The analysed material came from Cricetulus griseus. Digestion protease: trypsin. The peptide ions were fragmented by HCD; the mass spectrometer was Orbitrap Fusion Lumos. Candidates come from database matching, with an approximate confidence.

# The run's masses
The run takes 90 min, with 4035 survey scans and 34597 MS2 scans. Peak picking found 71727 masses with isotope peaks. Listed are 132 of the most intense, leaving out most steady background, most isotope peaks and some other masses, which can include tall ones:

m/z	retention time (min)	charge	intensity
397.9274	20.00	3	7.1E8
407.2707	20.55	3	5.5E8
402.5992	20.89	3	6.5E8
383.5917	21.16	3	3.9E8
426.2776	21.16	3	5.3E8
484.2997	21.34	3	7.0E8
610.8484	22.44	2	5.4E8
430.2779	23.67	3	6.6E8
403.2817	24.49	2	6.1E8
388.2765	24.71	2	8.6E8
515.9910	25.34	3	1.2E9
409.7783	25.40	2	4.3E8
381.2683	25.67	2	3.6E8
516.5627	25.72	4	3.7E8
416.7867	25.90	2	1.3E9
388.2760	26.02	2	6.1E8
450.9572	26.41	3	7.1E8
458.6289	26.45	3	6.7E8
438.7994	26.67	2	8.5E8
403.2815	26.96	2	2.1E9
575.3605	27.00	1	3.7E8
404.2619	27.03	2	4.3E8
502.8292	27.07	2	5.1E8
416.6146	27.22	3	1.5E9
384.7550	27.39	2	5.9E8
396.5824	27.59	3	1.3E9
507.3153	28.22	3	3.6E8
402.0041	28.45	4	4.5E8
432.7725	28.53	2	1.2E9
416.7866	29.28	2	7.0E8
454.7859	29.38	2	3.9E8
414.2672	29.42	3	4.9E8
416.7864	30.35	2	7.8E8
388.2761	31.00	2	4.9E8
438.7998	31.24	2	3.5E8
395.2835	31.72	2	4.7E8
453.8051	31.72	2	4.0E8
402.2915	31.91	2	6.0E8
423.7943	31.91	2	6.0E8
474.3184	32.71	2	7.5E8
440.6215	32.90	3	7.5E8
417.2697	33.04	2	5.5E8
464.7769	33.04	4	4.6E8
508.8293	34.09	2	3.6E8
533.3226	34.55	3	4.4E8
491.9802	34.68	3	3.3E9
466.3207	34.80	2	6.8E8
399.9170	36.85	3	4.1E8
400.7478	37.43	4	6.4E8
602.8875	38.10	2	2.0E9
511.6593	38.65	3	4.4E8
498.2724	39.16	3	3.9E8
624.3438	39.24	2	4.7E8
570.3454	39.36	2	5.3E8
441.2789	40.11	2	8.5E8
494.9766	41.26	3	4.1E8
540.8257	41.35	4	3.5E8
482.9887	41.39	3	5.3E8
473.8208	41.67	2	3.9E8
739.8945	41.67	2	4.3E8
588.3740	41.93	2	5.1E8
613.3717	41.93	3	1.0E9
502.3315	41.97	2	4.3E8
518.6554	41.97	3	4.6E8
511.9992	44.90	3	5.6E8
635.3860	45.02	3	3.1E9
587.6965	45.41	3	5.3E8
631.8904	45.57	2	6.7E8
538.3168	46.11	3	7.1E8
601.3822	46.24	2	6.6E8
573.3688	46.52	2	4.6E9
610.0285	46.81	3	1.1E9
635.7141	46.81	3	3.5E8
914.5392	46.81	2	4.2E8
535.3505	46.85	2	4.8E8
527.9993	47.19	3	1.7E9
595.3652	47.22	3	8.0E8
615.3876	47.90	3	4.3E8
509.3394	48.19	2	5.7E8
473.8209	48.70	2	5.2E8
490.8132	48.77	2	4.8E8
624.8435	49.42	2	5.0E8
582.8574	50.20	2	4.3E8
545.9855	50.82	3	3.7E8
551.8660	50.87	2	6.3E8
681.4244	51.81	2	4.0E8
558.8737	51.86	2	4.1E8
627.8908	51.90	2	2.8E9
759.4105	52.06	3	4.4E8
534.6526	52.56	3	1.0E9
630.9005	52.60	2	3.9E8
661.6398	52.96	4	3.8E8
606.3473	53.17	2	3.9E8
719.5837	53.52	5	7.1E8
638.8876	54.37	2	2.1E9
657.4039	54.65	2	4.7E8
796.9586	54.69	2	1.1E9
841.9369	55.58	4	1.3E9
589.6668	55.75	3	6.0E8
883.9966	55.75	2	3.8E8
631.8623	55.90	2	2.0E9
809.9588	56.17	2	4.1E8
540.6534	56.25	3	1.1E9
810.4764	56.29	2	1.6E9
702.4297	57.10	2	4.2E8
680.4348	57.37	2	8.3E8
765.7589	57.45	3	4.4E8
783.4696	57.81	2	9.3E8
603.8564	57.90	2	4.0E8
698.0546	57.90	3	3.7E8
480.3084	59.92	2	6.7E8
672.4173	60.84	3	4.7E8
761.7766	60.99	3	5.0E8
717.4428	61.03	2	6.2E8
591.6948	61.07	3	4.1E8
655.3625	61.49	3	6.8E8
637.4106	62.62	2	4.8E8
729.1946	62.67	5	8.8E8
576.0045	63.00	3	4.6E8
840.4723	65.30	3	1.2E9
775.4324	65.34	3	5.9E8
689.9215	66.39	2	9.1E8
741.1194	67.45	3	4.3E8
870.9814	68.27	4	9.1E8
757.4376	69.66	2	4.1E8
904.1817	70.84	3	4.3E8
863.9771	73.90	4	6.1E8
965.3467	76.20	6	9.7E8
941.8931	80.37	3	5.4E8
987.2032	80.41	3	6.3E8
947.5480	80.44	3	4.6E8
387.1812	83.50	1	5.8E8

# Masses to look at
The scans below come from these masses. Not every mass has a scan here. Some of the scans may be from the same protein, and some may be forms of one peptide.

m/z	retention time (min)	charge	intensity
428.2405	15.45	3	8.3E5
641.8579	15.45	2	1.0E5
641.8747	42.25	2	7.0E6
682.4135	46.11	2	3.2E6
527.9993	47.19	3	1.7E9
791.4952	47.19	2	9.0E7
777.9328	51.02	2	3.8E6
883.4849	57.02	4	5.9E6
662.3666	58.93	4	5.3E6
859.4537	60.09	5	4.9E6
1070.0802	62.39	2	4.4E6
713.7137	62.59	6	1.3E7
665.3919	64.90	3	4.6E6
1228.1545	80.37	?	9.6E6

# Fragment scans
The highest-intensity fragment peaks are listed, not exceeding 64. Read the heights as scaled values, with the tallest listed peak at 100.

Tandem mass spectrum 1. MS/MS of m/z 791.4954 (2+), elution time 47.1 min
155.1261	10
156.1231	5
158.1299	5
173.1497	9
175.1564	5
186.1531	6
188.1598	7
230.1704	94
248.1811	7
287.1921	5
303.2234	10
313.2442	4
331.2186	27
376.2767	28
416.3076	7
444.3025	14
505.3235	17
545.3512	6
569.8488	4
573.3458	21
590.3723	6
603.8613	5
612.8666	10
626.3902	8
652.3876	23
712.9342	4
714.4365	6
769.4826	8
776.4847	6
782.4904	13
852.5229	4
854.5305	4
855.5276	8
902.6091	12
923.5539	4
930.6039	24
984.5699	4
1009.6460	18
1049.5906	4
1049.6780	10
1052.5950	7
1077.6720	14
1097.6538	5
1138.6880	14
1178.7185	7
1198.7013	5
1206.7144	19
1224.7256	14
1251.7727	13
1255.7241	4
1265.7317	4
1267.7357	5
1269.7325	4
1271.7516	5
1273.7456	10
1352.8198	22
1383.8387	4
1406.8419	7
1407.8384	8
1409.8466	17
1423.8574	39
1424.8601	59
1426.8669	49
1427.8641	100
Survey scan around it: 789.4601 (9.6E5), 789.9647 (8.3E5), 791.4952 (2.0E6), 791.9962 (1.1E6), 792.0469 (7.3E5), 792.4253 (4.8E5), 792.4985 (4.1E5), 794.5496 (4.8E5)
Identified fragments: 376.2767 (y1+), 505.3235 (y2+), 652.3876 (y3+), 1009.6460 (y4+), 1138.6880 (y5+), 569.8488 (y5++), 1251.7727 (y6+), 626.3902 (y6++), 331.2186 (b1+), 444.3025 (b2+), 573.3458 (b3+), 930.6039 (b4+), 1077.6720 (b5+), 1206.7144 (b6+), 603.8613 (b6++), 303.2234 (a1+), 416.3076 (a2+), 545.3512 (a3+), 902.6091 (a4+), 1049.6780 (a5+), 1178.7185 (a6+), 782.4904 (precursor-H2O++), 230.1704 (cleaved tag)
Putative IDs:
1. (+229.16)-TIEK(+229.16)FEK(+229.16) (0.99)
Source protein: Elongation factor 1-alpha 1 (EEF1A1, P62629)

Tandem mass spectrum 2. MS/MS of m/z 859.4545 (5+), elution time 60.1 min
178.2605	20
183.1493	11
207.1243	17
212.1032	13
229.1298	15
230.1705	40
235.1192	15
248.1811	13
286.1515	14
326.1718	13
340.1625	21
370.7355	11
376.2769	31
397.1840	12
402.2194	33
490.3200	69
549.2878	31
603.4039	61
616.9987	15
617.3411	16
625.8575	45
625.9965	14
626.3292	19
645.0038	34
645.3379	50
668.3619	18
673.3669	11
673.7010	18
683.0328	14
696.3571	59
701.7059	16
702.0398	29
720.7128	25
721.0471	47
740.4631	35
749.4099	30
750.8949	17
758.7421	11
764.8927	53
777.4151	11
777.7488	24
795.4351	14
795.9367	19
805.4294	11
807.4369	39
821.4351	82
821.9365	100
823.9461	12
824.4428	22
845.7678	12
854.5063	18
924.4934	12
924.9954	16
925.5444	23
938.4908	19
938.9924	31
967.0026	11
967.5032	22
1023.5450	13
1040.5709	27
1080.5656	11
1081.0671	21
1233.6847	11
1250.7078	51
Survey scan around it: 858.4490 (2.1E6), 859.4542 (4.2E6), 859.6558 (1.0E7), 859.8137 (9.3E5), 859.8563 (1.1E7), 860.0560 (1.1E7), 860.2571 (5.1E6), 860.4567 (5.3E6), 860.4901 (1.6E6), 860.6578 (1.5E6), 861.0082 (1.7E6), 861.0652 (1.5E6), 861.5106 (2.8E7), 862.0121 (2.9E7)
Identified fragments: 376.2769 (y1+), 490.3200 (y2+), 603.4039 (y3+), 740.4631 (y4+), 370.7355 (y4++), 854.5063 (y5+), 925.5444 (y6+), 1040.5709 (y7+), 1250.7078 (y9+), 625.8575 (y9++), 795.4351 (y13++), 823.9461 (y14++), 402.2194 (b2+), 549.2878 (b3+), 696.3571 (b4+), 764.8927 (b11++), 821.4351 (b12++), 938.4908 (b14++), 625.9965 (b14+++), 967.0026 (b15++), 645.0038 (b15+++), 1023.5450 (b16++), 701.7059 (b17+++), 1080.5656 (b18++), 720.7128 (b18+++), 777.4151 (b20+++), 1233.6847 (y9-NH3+), 617.3411 (y9-NH3++), 668.3619 (a4+), 207.1243 (internal PH-CO), 212.1032 (internal GPG), 235.1192 (internal PH), 286.1515 (internal ER), 326.1718 (internal PID), 340.1625 (internal PGGQ), 230.1705 (cleaved tag), 626.3292 (b14+++ isotope), 645.3379 (b15+++ isotope), 702.0398 (b17+++ isotope), 721.0471 (b18+++ isotope), 777.7488 (b20+++ isotope), 795.9367 (y13++ isotope), 821.9365 (b12++ isotope), 824.4428 (y14++ isotope), 938.9924 (b14++ isotope), 967.5032 (b15++ isotope), 1081.0671 (b18++ isotope)
Putative IDs:
1. (+229.16)-GDFFPPERPQQLPHGLGGIGM(+15.99)GLGPGGQPIDANHLNK(+229.16) (0.99)
Source protein: Heterogeneous nuclear ribonucleoprotein M (Hnrnpm, A0A9J7JJE4)

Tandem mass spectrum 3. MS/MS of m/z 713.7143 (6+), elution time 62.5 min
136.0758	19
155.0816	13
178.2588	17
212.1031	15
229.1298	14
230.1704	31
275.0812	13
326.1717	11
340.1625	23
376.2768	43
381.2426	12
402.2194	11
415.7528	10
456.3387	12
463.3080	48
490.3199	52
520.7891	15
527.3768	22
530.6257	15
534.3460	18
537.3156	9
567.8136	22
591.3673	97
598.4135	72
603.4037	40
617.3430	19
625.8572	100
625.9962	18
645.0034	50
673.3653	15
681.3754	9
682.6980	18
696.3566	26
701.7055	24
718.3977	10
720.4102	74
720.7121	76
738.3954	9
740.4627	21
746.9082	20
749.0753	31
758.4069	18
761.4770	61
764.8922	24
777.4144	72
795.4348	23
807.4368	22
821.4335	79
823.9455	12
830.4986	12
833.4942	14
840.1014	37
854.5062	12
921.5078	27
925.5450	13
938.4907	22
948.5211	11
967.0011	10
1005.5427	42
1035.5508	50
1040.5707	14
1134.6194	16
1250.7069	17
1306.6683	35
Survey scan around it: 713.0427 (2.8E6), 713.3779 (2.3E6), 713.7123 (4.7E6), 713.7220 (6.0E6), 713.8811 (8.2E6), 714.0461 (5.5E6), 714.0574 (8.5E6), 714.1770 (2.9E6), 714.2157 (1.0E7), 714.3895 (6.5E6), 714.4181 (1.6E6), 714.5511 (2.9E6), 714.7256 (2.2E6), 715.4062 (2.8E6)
Relative to scan 2, the neutral mass is about 15.99 Da lighter. Recurring here: scan 2's y4+, y5+, y6+, y7+, y9+, y9++, y13++ and y14++.
Identified fragments: 376.2768 (y1+), 490.3199 (y2+), 603.4037 (y3+), 740.4627 (y4+), 854.5062 (y5+), 925.5450 (y6+), 1040.5707 (y7+), 520.7891 (y7++), 1250.7069 (y9+), 625.8572 (y9++), 718.3977 (y11++), 746.9082 (y12++), 795.4348 (y13++), 530.6257 (y13+++), 823.9455 (y14++), 402.2194 (b2+), 696.3566 (b4+), 764.8922 (b11++), 821.4335 (b12++), 938.4907 (b14++), 625.9962 (b14+++), 967.0011 (b15++), 645.0034 (b15+++), 682.6980 (b16+++), 701.7055 (b17+++), 720.7121 (b18+++), 758.4069 (b19+++), 777.4144 (b20+++), 840.1014 (b22+++), 617.3430 (y9-NH3++), 681.3754 (y10-NH3++), 738.3954 (y12-NH3++), 155.0816 (internal GP), 212.1031 (internal GPG), 326.1717 (internal PID), 340.1625 (internal PGGQ), 230.1704 (cleaved tag)
Putative IDs:
1. (+229.16)-GDFFPPERPQQLPHGLGGIGMGLGPGGQPIDANHLNK(+229.16) (0.99)
Source protein: Heterogeneous nuclear ribonucleoprotein M (Hnrnpm, A0A9J7JJE4)

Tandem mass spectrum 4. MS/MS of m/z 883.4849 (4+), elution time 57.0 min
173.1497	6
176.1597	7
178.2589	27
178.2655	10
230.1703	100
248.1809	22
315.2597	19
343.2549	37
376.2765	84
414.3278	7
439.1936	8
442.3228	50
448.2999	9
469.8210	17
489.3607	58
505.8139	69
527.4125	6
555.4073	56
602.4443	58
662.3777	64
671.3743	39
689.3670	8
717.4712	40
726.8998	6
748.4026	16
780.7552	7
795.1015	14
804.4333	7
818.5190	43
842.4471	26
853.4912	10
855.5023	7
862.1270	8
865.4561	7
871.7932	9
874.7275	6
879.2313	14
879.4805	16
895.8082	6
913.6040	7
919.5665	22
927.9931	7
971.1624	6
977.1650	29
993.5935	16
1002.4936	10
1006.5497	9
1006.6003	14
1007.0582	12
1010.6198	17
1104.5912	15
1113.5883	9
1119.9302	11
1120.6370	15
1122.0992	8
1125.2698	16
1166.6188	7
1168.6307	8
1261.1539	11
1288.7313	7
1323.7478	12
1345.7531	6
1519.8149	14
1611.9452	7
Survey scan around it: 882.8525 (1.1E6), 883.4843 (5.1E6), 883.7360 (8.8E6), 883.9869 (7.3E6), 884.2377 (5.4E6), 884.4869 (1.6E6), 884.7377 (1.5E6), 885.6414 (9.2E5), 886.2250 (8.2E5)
Identified fragments: 376.2765 (y1+), 489.3607 (y2+), 602.4443 (y3+), 717.4712 (y4+), 818.5190 (y5+), 919.5665 (y6+), 1006.6003 (y7+), 1120.6370 (y8+), 1288.7313 (y10+), 1345.7531 (y11+), 1519.8149 (y13+), 1104.5912 (y17++), 1261.1539 (y20++), 343.2549 (b1+), 442.3228 (b2+), 555.4073 (b3+), 448.2999 (b6++), 1010.6198 (b7+), 505.8139 (b7++), 1323.7478 (b10+), 662.3777 (b10++), 726.8998 (b11++), 1006.5497 (b14++), 671.3743 (b14+++), 1122.0992 (b17++), 748.4026 (b17+++), 780.7552 (b18+++), 804.4333 (b19+++), 842.4471 (b20+++), 977.1650 (b24+++), 993.5935 (b7-NH3+), 1113.5883 (b17-NH3++), 315.2597 (a1+), 414.3278 (a2+), 527.4125 (a3+), 879.2313 (precursor-NH3++++), 689.3670 (internal DESK(+229.16)), 230.1703 (cleaved tag), 879.4805 (precursor-NH3++++ isotope), 1007.0582 (b14++ isotope)
Putative IDs:
1. (+229.16)-LVIPSRDPTDESK(+229.16)DSSGPANSTTDLLK(+229.16) (0.99)
Source protein: Tensin-1 (A0A8C2MKQ4)

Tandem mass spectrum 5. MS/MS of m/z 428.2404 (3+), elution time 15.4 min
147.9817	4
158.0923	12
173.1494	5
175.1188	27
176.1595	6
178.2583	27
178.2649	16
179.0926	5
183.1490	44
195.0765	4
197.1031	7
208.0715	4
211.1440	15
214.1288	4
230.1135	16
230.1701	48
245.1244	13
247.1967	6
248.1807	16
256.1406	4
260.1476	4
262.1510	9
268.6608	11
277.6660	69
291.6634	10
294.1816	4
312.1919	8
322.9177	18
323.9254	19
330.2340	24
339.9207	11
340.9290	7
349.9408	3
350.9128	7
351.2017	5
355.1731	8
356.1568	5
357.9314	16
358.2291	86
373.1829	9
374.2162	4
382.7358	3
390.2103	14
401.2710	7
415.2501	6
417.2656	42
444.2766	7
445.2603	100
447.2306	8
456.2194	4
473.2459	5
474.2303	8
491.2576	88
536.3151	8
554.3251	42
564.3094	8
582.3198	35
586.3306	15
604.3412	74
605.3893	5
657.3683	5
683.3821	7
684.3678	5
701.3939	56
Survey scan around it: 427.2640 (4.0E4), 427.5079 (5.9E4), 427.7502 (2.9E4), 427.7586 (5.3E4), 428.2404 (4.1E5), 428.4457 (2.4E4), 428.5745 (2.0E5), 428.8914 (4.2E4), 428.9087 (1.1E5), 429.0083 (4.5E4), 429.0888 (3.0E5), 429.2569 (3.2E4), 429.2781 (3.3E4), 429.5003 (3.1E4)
Identified fragments: 175.1188 (y1+), 262.1510 (y2+), 390.2103 (y3+), 491.2576 (y4+), 604.3412 (y5+), 701.3939 (y6+), 351.2017 (y6++), 358.2291 (b1+), 445.2603 (b2+), 582.3198 (b3+), 291.6634 (b3++), 158.0923 (y1-NH3+), 245.1244 (y2-NH3+), 373.1829 (y3-NH3+), 473.2459 (y4-H2O+), 474.2303 (y4-NH3+), 586.3306 (y5-H2O+), 683.3821 (y6-H2O+), 684.3678 (y6-NH3+), 564.3094 (b3-H2O+), 330.2340 (a1+), 417.2656 (a2+), 554.3251 (a3+), 183.1490 (internal PL-CO), 211.1440 (internal PL), 230.1135 (internal TQ), 294.1816 (internal PLT-H2O), 312.1919 (internal PLT), 230.1701 (cleaved tag)
Putative IDs:
1. (+229.16)-QSHPLTQSR (0.99)
Source protein: Tensin-1 (A0A8C2MKQ4)

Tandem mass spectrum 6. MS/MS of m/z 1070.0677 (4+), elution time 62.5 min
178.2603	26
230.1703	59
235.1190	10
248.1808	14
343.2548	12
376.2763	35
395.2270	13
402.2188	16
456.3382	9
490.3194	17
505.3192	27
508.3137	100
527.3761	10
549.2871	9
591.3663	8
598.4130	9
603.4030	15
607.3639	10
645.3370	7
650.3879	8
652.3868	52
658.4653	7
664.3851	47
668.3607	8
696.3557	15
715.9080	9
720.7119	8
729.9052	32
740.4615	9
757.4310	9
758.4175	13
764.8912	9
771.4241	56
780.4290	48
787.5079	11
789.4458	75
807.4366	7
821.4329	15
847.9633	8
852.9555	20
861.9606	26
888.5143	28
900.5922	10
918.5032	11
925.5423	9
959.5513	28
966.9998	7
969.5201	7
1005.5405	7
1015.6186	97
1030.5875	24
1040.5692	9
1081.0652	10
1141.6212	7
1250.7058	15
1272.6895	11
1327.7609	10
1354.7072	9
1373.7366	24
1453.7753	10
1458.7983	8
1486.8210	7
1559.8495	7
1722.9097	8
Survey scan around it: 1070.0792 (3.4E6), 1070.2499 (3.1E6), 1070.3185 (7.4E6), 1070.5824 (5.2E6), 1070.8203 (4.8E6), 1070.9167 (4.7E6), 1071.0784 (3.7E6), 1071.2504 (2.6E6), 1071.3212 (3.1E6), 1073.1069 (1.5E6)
Same neutral mass as scan 3, in a different charge state and at about the same time. Shared peaks include that scan's b18+++, y1+, y2+, y3+, y4+, y6+, y7+ and y9+.
Identified fragments: 376.2763 (y1+), 490.3194 (y2+), 603.4030 (y3+), 740.4615 (y4+), 925.5423 (y6+), 1040.5692 (y7+), 1250.7058 (y9+), 402.2188 (b2+), 549.2871 (b3+), 696.3557 (b4+), 764.8912 (b11++), 821.4329 (b12++), 966.9998 (b15++), 720.7119 (b18+++), 668.3607 (a4+), 230.1703 (cleaved tag)
Putative IDs:
1. (+229.16)-GDFFPPERPQQLPHGLGGIGMGLGPGGQPIDANHLNK(+229.16) (0.90)
Source protein: Heterogeneous nuclear ribonucleoprotein M (Hnrnpm, A0A9J7JJE4)
Likely also present: (+229.16)-AK(+229.16)ELDPTNMTYITNQAAVHFEK(+229.16), 3+, precursor 1070.25. Ions: 505.3192 (y2+), 652.3868 (y3+), 658.4653 (b2+), 787.5079 (b3+), 789.4458 (y4+), 888.5143 (y5+), 900.5922 (b4+), 959.5513 (y6+), 1015.6186 (b5+), 1030.5875 (y7+), 1272.6895 (y9+), 1327.7609 (b8+), 1373.7366 (y10+), 1458.7983 (b9+), 1486.8210 (y11+), 1559.8495 (b10+), 1722.9097 (b11+)

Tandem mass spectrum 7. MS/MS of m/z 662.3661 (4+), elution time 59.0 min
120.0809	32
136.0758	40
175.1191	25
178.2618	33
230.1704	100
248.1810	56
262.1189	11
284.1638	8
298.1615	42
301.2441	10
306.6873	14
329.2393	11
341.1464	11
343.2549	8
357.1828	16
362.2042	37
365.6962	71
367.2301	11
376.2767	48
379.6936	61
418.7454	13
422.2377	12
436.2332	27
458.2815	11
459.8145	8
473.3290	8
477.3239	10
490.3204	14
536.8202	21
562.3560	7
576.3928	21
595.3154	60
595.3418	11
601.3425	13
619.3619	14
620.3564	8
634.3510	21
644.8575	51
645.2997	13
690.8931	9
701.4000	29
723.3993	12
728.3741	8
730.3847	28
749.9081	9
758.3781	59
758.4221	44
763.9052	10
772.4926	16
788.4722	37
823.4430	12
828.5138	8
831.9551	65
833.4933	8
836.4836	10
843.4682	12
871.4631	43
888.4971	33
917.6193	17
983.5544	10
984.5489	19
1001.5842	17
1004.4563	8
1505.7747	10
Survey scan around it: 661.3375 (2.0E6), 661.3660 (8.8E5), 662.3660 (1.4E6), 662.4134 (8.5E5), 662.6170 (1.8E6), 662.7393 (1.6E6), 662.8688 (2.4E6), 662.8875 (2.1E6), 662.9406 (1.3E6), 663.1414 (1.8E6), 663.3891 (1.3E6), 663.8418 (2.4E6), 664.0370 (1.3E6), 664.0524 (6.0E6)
Identified fragments: 376.2767 (y1+), 477.3239 (y2+), 576.3928 (y3+), 788.4722 (y5+), 536.8202 (y7++), 601.3425 (y8++), 644.8575 (y9++), 701.4000 (y10++), 758.4221 (y11++), 831.9551 (y12++), 888.4971 (y13++), 367.2301 (b1+), 595.3154 (b4+), 298.1615 (b4++), 758.3781 (b5+), 379.6936 (b5++), 871.4631 (b6+), 436.2332 (b6++), 984.5489 (b7+), 749.9081 (y11-NH3++), 823.4430 (y12-NH3++), 730.3847 (a5+), 843.4682 (a6+), 262.1189 (internal FN), 120.0809 (Imm-F), 136.0758 (Imm-Y), 230.1704 (cleaved tag)
Putative IDs:
1. (+229.16)-HGGNYLLFNLSEQRPDVTK(+229.16) (0.99)
Source protein: Tensin-1 (A0A8C2MKQ4)

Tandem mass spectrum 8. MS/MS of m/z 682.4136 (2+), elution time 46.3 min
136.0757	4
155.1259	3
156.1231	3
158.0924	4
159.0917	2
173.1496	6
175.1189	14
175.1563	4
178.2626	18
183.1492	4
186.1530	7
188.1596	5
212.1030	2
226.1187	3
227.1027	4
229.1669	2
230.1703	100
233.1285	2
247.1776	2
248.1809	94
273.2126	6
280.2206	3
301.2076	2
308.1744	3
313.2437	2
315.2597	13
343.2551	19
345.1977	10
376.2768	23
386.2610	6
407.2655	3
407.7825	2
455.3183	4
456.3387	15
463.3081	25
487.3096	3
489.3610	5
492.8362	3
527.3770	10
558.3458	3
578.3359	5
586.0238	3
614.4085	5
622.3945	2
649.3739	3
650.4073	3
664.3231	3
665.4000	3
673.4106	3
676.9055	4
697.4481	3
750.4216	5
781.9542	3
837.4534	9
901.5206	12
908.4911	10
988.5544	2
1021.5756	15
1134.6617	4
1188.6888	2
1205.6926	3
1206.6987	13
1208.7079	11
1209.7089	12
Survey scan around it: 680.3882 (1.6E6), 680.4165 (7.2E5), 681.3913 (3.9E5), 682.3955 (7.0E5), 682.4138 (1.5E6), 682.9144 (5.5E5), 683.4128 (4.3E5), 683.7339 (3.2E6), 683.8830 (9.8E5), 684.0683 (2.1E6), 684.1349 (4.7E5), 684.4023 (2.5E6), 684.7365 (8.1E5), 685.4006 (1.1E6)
Identified fragments: 376.2768 (y1+), 463.3081 (y2+), 578.3359 (y3+), 649.3739 (y4+), 750.4216 (y5+), 837.4534 (y6+), 908.4911 (y7+), 1021.5756 (y8+), 343.2551 (b1+), 456.3387 (b2+), 527.3770 (b3+), 614.4085 (b4+), 901.5206 (b7+), 988.5544 (b8+), 697.4481 (b5-H2O+), 315.2597 (a1+), 673.4106 (precursor-H2O++), 230.1703 (cleaved tag)
Putative IDs:
1. (+229.16)-ILASTADSK(+229.16) (0.99)
Source protein: Rho guanine nucleotide exchange factor 12 (H671_4g13247, A0A061I7K2)

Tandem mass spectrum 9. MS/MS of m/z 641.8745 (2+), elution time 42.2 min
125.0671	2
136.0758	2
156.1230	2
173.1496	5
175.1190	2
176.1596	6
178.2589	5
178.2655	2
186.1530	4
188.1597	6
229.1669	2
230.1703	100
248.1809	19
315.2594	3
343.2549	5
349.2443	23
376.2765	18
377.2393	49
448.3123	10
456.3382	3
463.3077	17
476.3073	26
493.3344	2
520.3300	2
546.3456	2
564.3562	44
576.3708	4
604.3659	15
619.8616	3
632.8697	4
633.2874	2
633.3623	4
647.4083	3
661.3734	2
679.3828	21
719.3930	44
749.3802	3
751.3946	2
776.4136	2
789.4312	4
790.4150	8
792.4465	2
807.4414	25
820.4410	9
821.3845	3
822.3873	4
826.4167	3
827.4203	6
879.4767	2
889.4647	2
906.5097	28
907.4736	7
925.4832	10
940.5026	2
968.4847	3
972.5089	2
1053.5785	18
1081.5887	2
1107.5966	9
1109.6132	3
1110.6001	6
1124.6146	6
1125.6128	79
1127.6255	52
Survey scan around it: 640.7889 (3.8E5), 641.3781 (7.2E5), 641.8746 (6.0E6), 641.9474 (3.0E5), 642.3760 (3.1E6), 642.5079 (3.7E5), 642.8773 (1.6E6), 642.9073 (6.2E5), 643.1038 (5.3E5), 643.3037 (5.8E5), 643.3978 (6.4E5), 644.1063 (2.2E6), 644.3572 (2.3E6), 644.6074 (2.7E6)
Identified fragments: 376.2765 (y1+), 463.3077 (y2+), 564.3562 (y3+), 679.3828 (y4+), 807.4414 (y5+), 906.5097 (y6+), 377.2393 (b1+), 476.3073 (b2+), 604.3659 (b3+), 719.3930 (b4+), 820.4410 (b5+), 907.4736 (b6+), 546.3456 (y3-H2O+), 661.3734 (y4-H2O+), 789.4312 (y5-H2O+), 790.4150 (y5-NH3+), 889.4647 (b6-H2O+), 349.2443 (a1+), 448.3123 (a2+), 576.3708 (a3+), 792.4465 (a5+), 879.4767 (a6+), 632.8697 (precursor-H2O++), 633.3623 (precursor-NH3++), 230.1703 (cleaved tag)
Putative IDs:
1. (+229.16)-FVQDTSK(+229.16) (0.99)
Source protein: Tensin-1 (A0A8C2MKQ4)

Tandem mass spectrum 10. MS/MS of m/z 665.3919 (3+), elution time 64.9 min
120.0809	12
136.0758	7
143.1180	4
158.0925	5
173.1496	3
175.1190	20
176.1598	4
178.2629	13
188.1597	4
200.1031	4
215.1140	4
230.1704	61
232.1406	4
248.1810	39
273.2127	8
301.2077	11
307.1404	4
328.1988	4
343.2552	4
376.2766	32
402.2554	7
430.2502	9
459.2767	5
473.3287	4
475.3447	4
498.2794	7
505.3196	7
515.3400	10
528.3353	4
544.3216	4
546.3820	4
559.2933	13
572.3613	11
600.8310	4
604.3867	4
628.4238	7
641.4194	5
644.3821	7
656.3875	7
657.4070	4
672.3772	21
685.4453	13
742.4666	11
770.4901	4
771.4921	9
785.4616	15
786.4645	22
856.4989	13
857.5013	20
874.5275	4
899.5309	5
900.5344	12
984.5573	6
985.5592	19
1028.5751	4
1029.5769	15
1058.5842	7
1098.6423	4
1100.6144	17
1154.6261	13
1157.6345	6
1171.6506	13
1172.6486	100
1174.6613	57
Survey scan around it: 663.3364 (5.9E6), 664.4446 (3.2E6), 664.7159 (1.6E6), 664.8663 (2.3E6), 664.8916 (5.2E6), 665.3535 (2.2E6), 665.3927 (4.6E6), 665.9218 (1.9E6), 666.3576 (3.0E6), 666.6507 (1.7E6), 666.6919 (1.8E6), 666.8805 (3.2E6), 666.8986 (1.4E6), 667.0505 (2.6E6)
Identified fragments: 376.2766 (y1+), 505.3196 (y2+), 604.3867 (y3+), 528.3353 (b4+), 641.4194 (b5+), 985.5592 (b8+), 1098.6423 (b9+), 136.0758 (Imm-Y), 230.1704 (cleaved tag)
Putative IDs:
1. (+229.16)-GALGLENTLYQVEK(+229.16) with an M+1 precursor (0.55)
2. something else (0.45)
Source protein: Kinesin family member 16B (Kif16b, A0A8C2QNM2), if the peptide is right

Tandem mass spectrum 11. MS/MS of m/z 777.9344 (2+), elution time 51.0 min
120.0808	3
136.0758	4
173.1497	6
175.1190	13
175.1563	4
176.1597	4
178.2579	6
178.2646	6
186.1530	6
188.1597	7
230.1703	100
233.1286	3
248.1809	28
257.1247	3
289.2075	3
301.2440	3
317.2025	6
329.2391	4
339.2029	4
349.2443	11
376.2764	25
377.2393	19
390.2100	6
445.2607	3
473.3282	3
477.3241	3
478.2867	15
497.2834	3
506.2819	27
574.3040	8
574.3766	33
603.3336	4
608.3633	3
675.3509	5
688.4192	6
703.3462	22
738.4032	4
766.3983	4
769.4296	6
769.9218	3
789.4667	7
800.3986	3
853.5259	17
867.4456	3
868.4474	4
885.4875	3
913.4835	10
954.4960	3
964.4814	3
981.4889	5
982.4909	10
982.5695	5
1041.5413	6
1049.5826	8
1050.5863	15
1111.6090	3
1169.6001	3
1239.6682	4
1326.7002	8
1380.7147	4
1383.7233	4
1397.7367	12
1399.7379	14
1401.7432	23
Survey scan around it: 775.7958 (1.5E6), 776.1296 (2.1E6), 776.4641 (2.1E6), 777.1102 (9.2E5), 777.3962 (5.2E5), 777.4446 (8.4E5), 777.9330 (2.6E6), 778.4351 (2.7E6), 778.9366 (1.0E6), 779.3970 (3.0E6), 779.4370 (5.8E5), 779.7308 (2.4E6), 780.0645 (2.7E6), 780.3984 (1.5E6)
Identified fragments: 376.2764 (y1+), 477.3241 (y2+), 574.3766 (y3+), 688.4192 (y4+), 789.4667 (y5+), 1049.5826 (y7+), 377.2393 (b1+), 506.2819 (b2+), 603.3336 (b3+), 766.3983 (b4+), 867.4456 (b5+), 981.4889 (b6+), 349.2443 (a1+), 478.2867 (a2+), 738.4032 (a4+), 120.0808 (Imm-F), 136.0758 (Imm-Y), 230.1703 (cleaved tag)
Putative IDs:
1. (+229.16)-FEPYTNPTK(+229.16) (0.99)
Source protein: Heterogeneous nuclear ribonucleoprotein M (Hnrnpm, A0A9J7JJE4)

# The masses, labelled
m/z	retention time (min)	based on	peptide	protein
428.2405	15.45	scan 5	(+229.16)-QSHPLTQSR	Tensin-1 (A0A8C2MKQ4)
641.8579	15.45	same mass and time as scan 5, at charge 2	(+229.16)-QSHPLTQSR	Tensin-1 (A0A8C2MKQ4)
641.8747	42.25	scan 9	(+229.16)-FVQDTSK(+229.16)	Tensin-1 (A0A8C2MKQ4)
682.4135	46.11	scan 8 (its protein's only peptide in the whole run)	(+229.16)-ILASTADSK(+229.16)	Rho guanine nucleotide exchange factor 12 (A0A061I7K2) (rests on one peptide)
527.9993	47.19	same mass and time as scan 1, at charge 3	(+229.16)-TIEK(+229.16)FEK(+229.16)	EEF1A1
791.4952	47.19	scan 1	(+229.16)-TIEK(+229.16)FEK(+229.16)	EEF1A1
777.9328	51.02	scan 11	(+229.16)-FEPYTNPTK(+229.16)	Hnrnpm
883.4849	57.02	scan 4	(+229.16)-LVIPSRDPTDESK(+229.16)DSSGPANSTTDLLK(+229.16)	Tensin-1 (A0A8C2MKQ4)
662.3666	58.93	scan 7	(+229.16)-HGGNYLLFNLSEQRPDVTK(+229.16)	Tensin-1 (A0A8C2MKQ4)
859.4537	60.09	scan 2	(+229.16)-GDFFPPERPQQLPHGLGGIGM(+15.99)GLGPGGQPIDANHLNK(+229.16)	Hnrnpm
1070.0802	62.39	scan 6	(+229.16)-GDFFPPERPQQLPHGLGGIGMGLGPGGQPIDANHLNK(+229.16)	Hnrnpm
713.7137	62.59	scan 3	(+229.16)-GDFFPPERPQQLPHGLGGIGMGLGPGGQPIDANHLNK(+229.16)	Hnrnpm
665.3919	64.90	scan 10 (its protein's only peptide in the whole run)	(+229.16)-GALGLENTLYQVEK(+229.16) with an M+1 precursor (uncertain)	Kif16b, if the peptide is right (rests on one peptide)
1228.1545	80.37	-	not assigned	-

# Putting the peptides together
- Scans 2, 3, 6 and 11: 2 peptides of Heterogeneous nuclear ribonucleoprotein M (Hnrnpm, A0A9J7JJE4). These scans cover residues 61-69 and 286-322 of its 730 residues.
- Scans 4, 5, 7 and 9: 4 peptides of Tensin-1 (A0A8C2MKQ4). These scans cover residues 220-238, 919-927, 1608-1614 and 1721-1747 of its 1888 residues.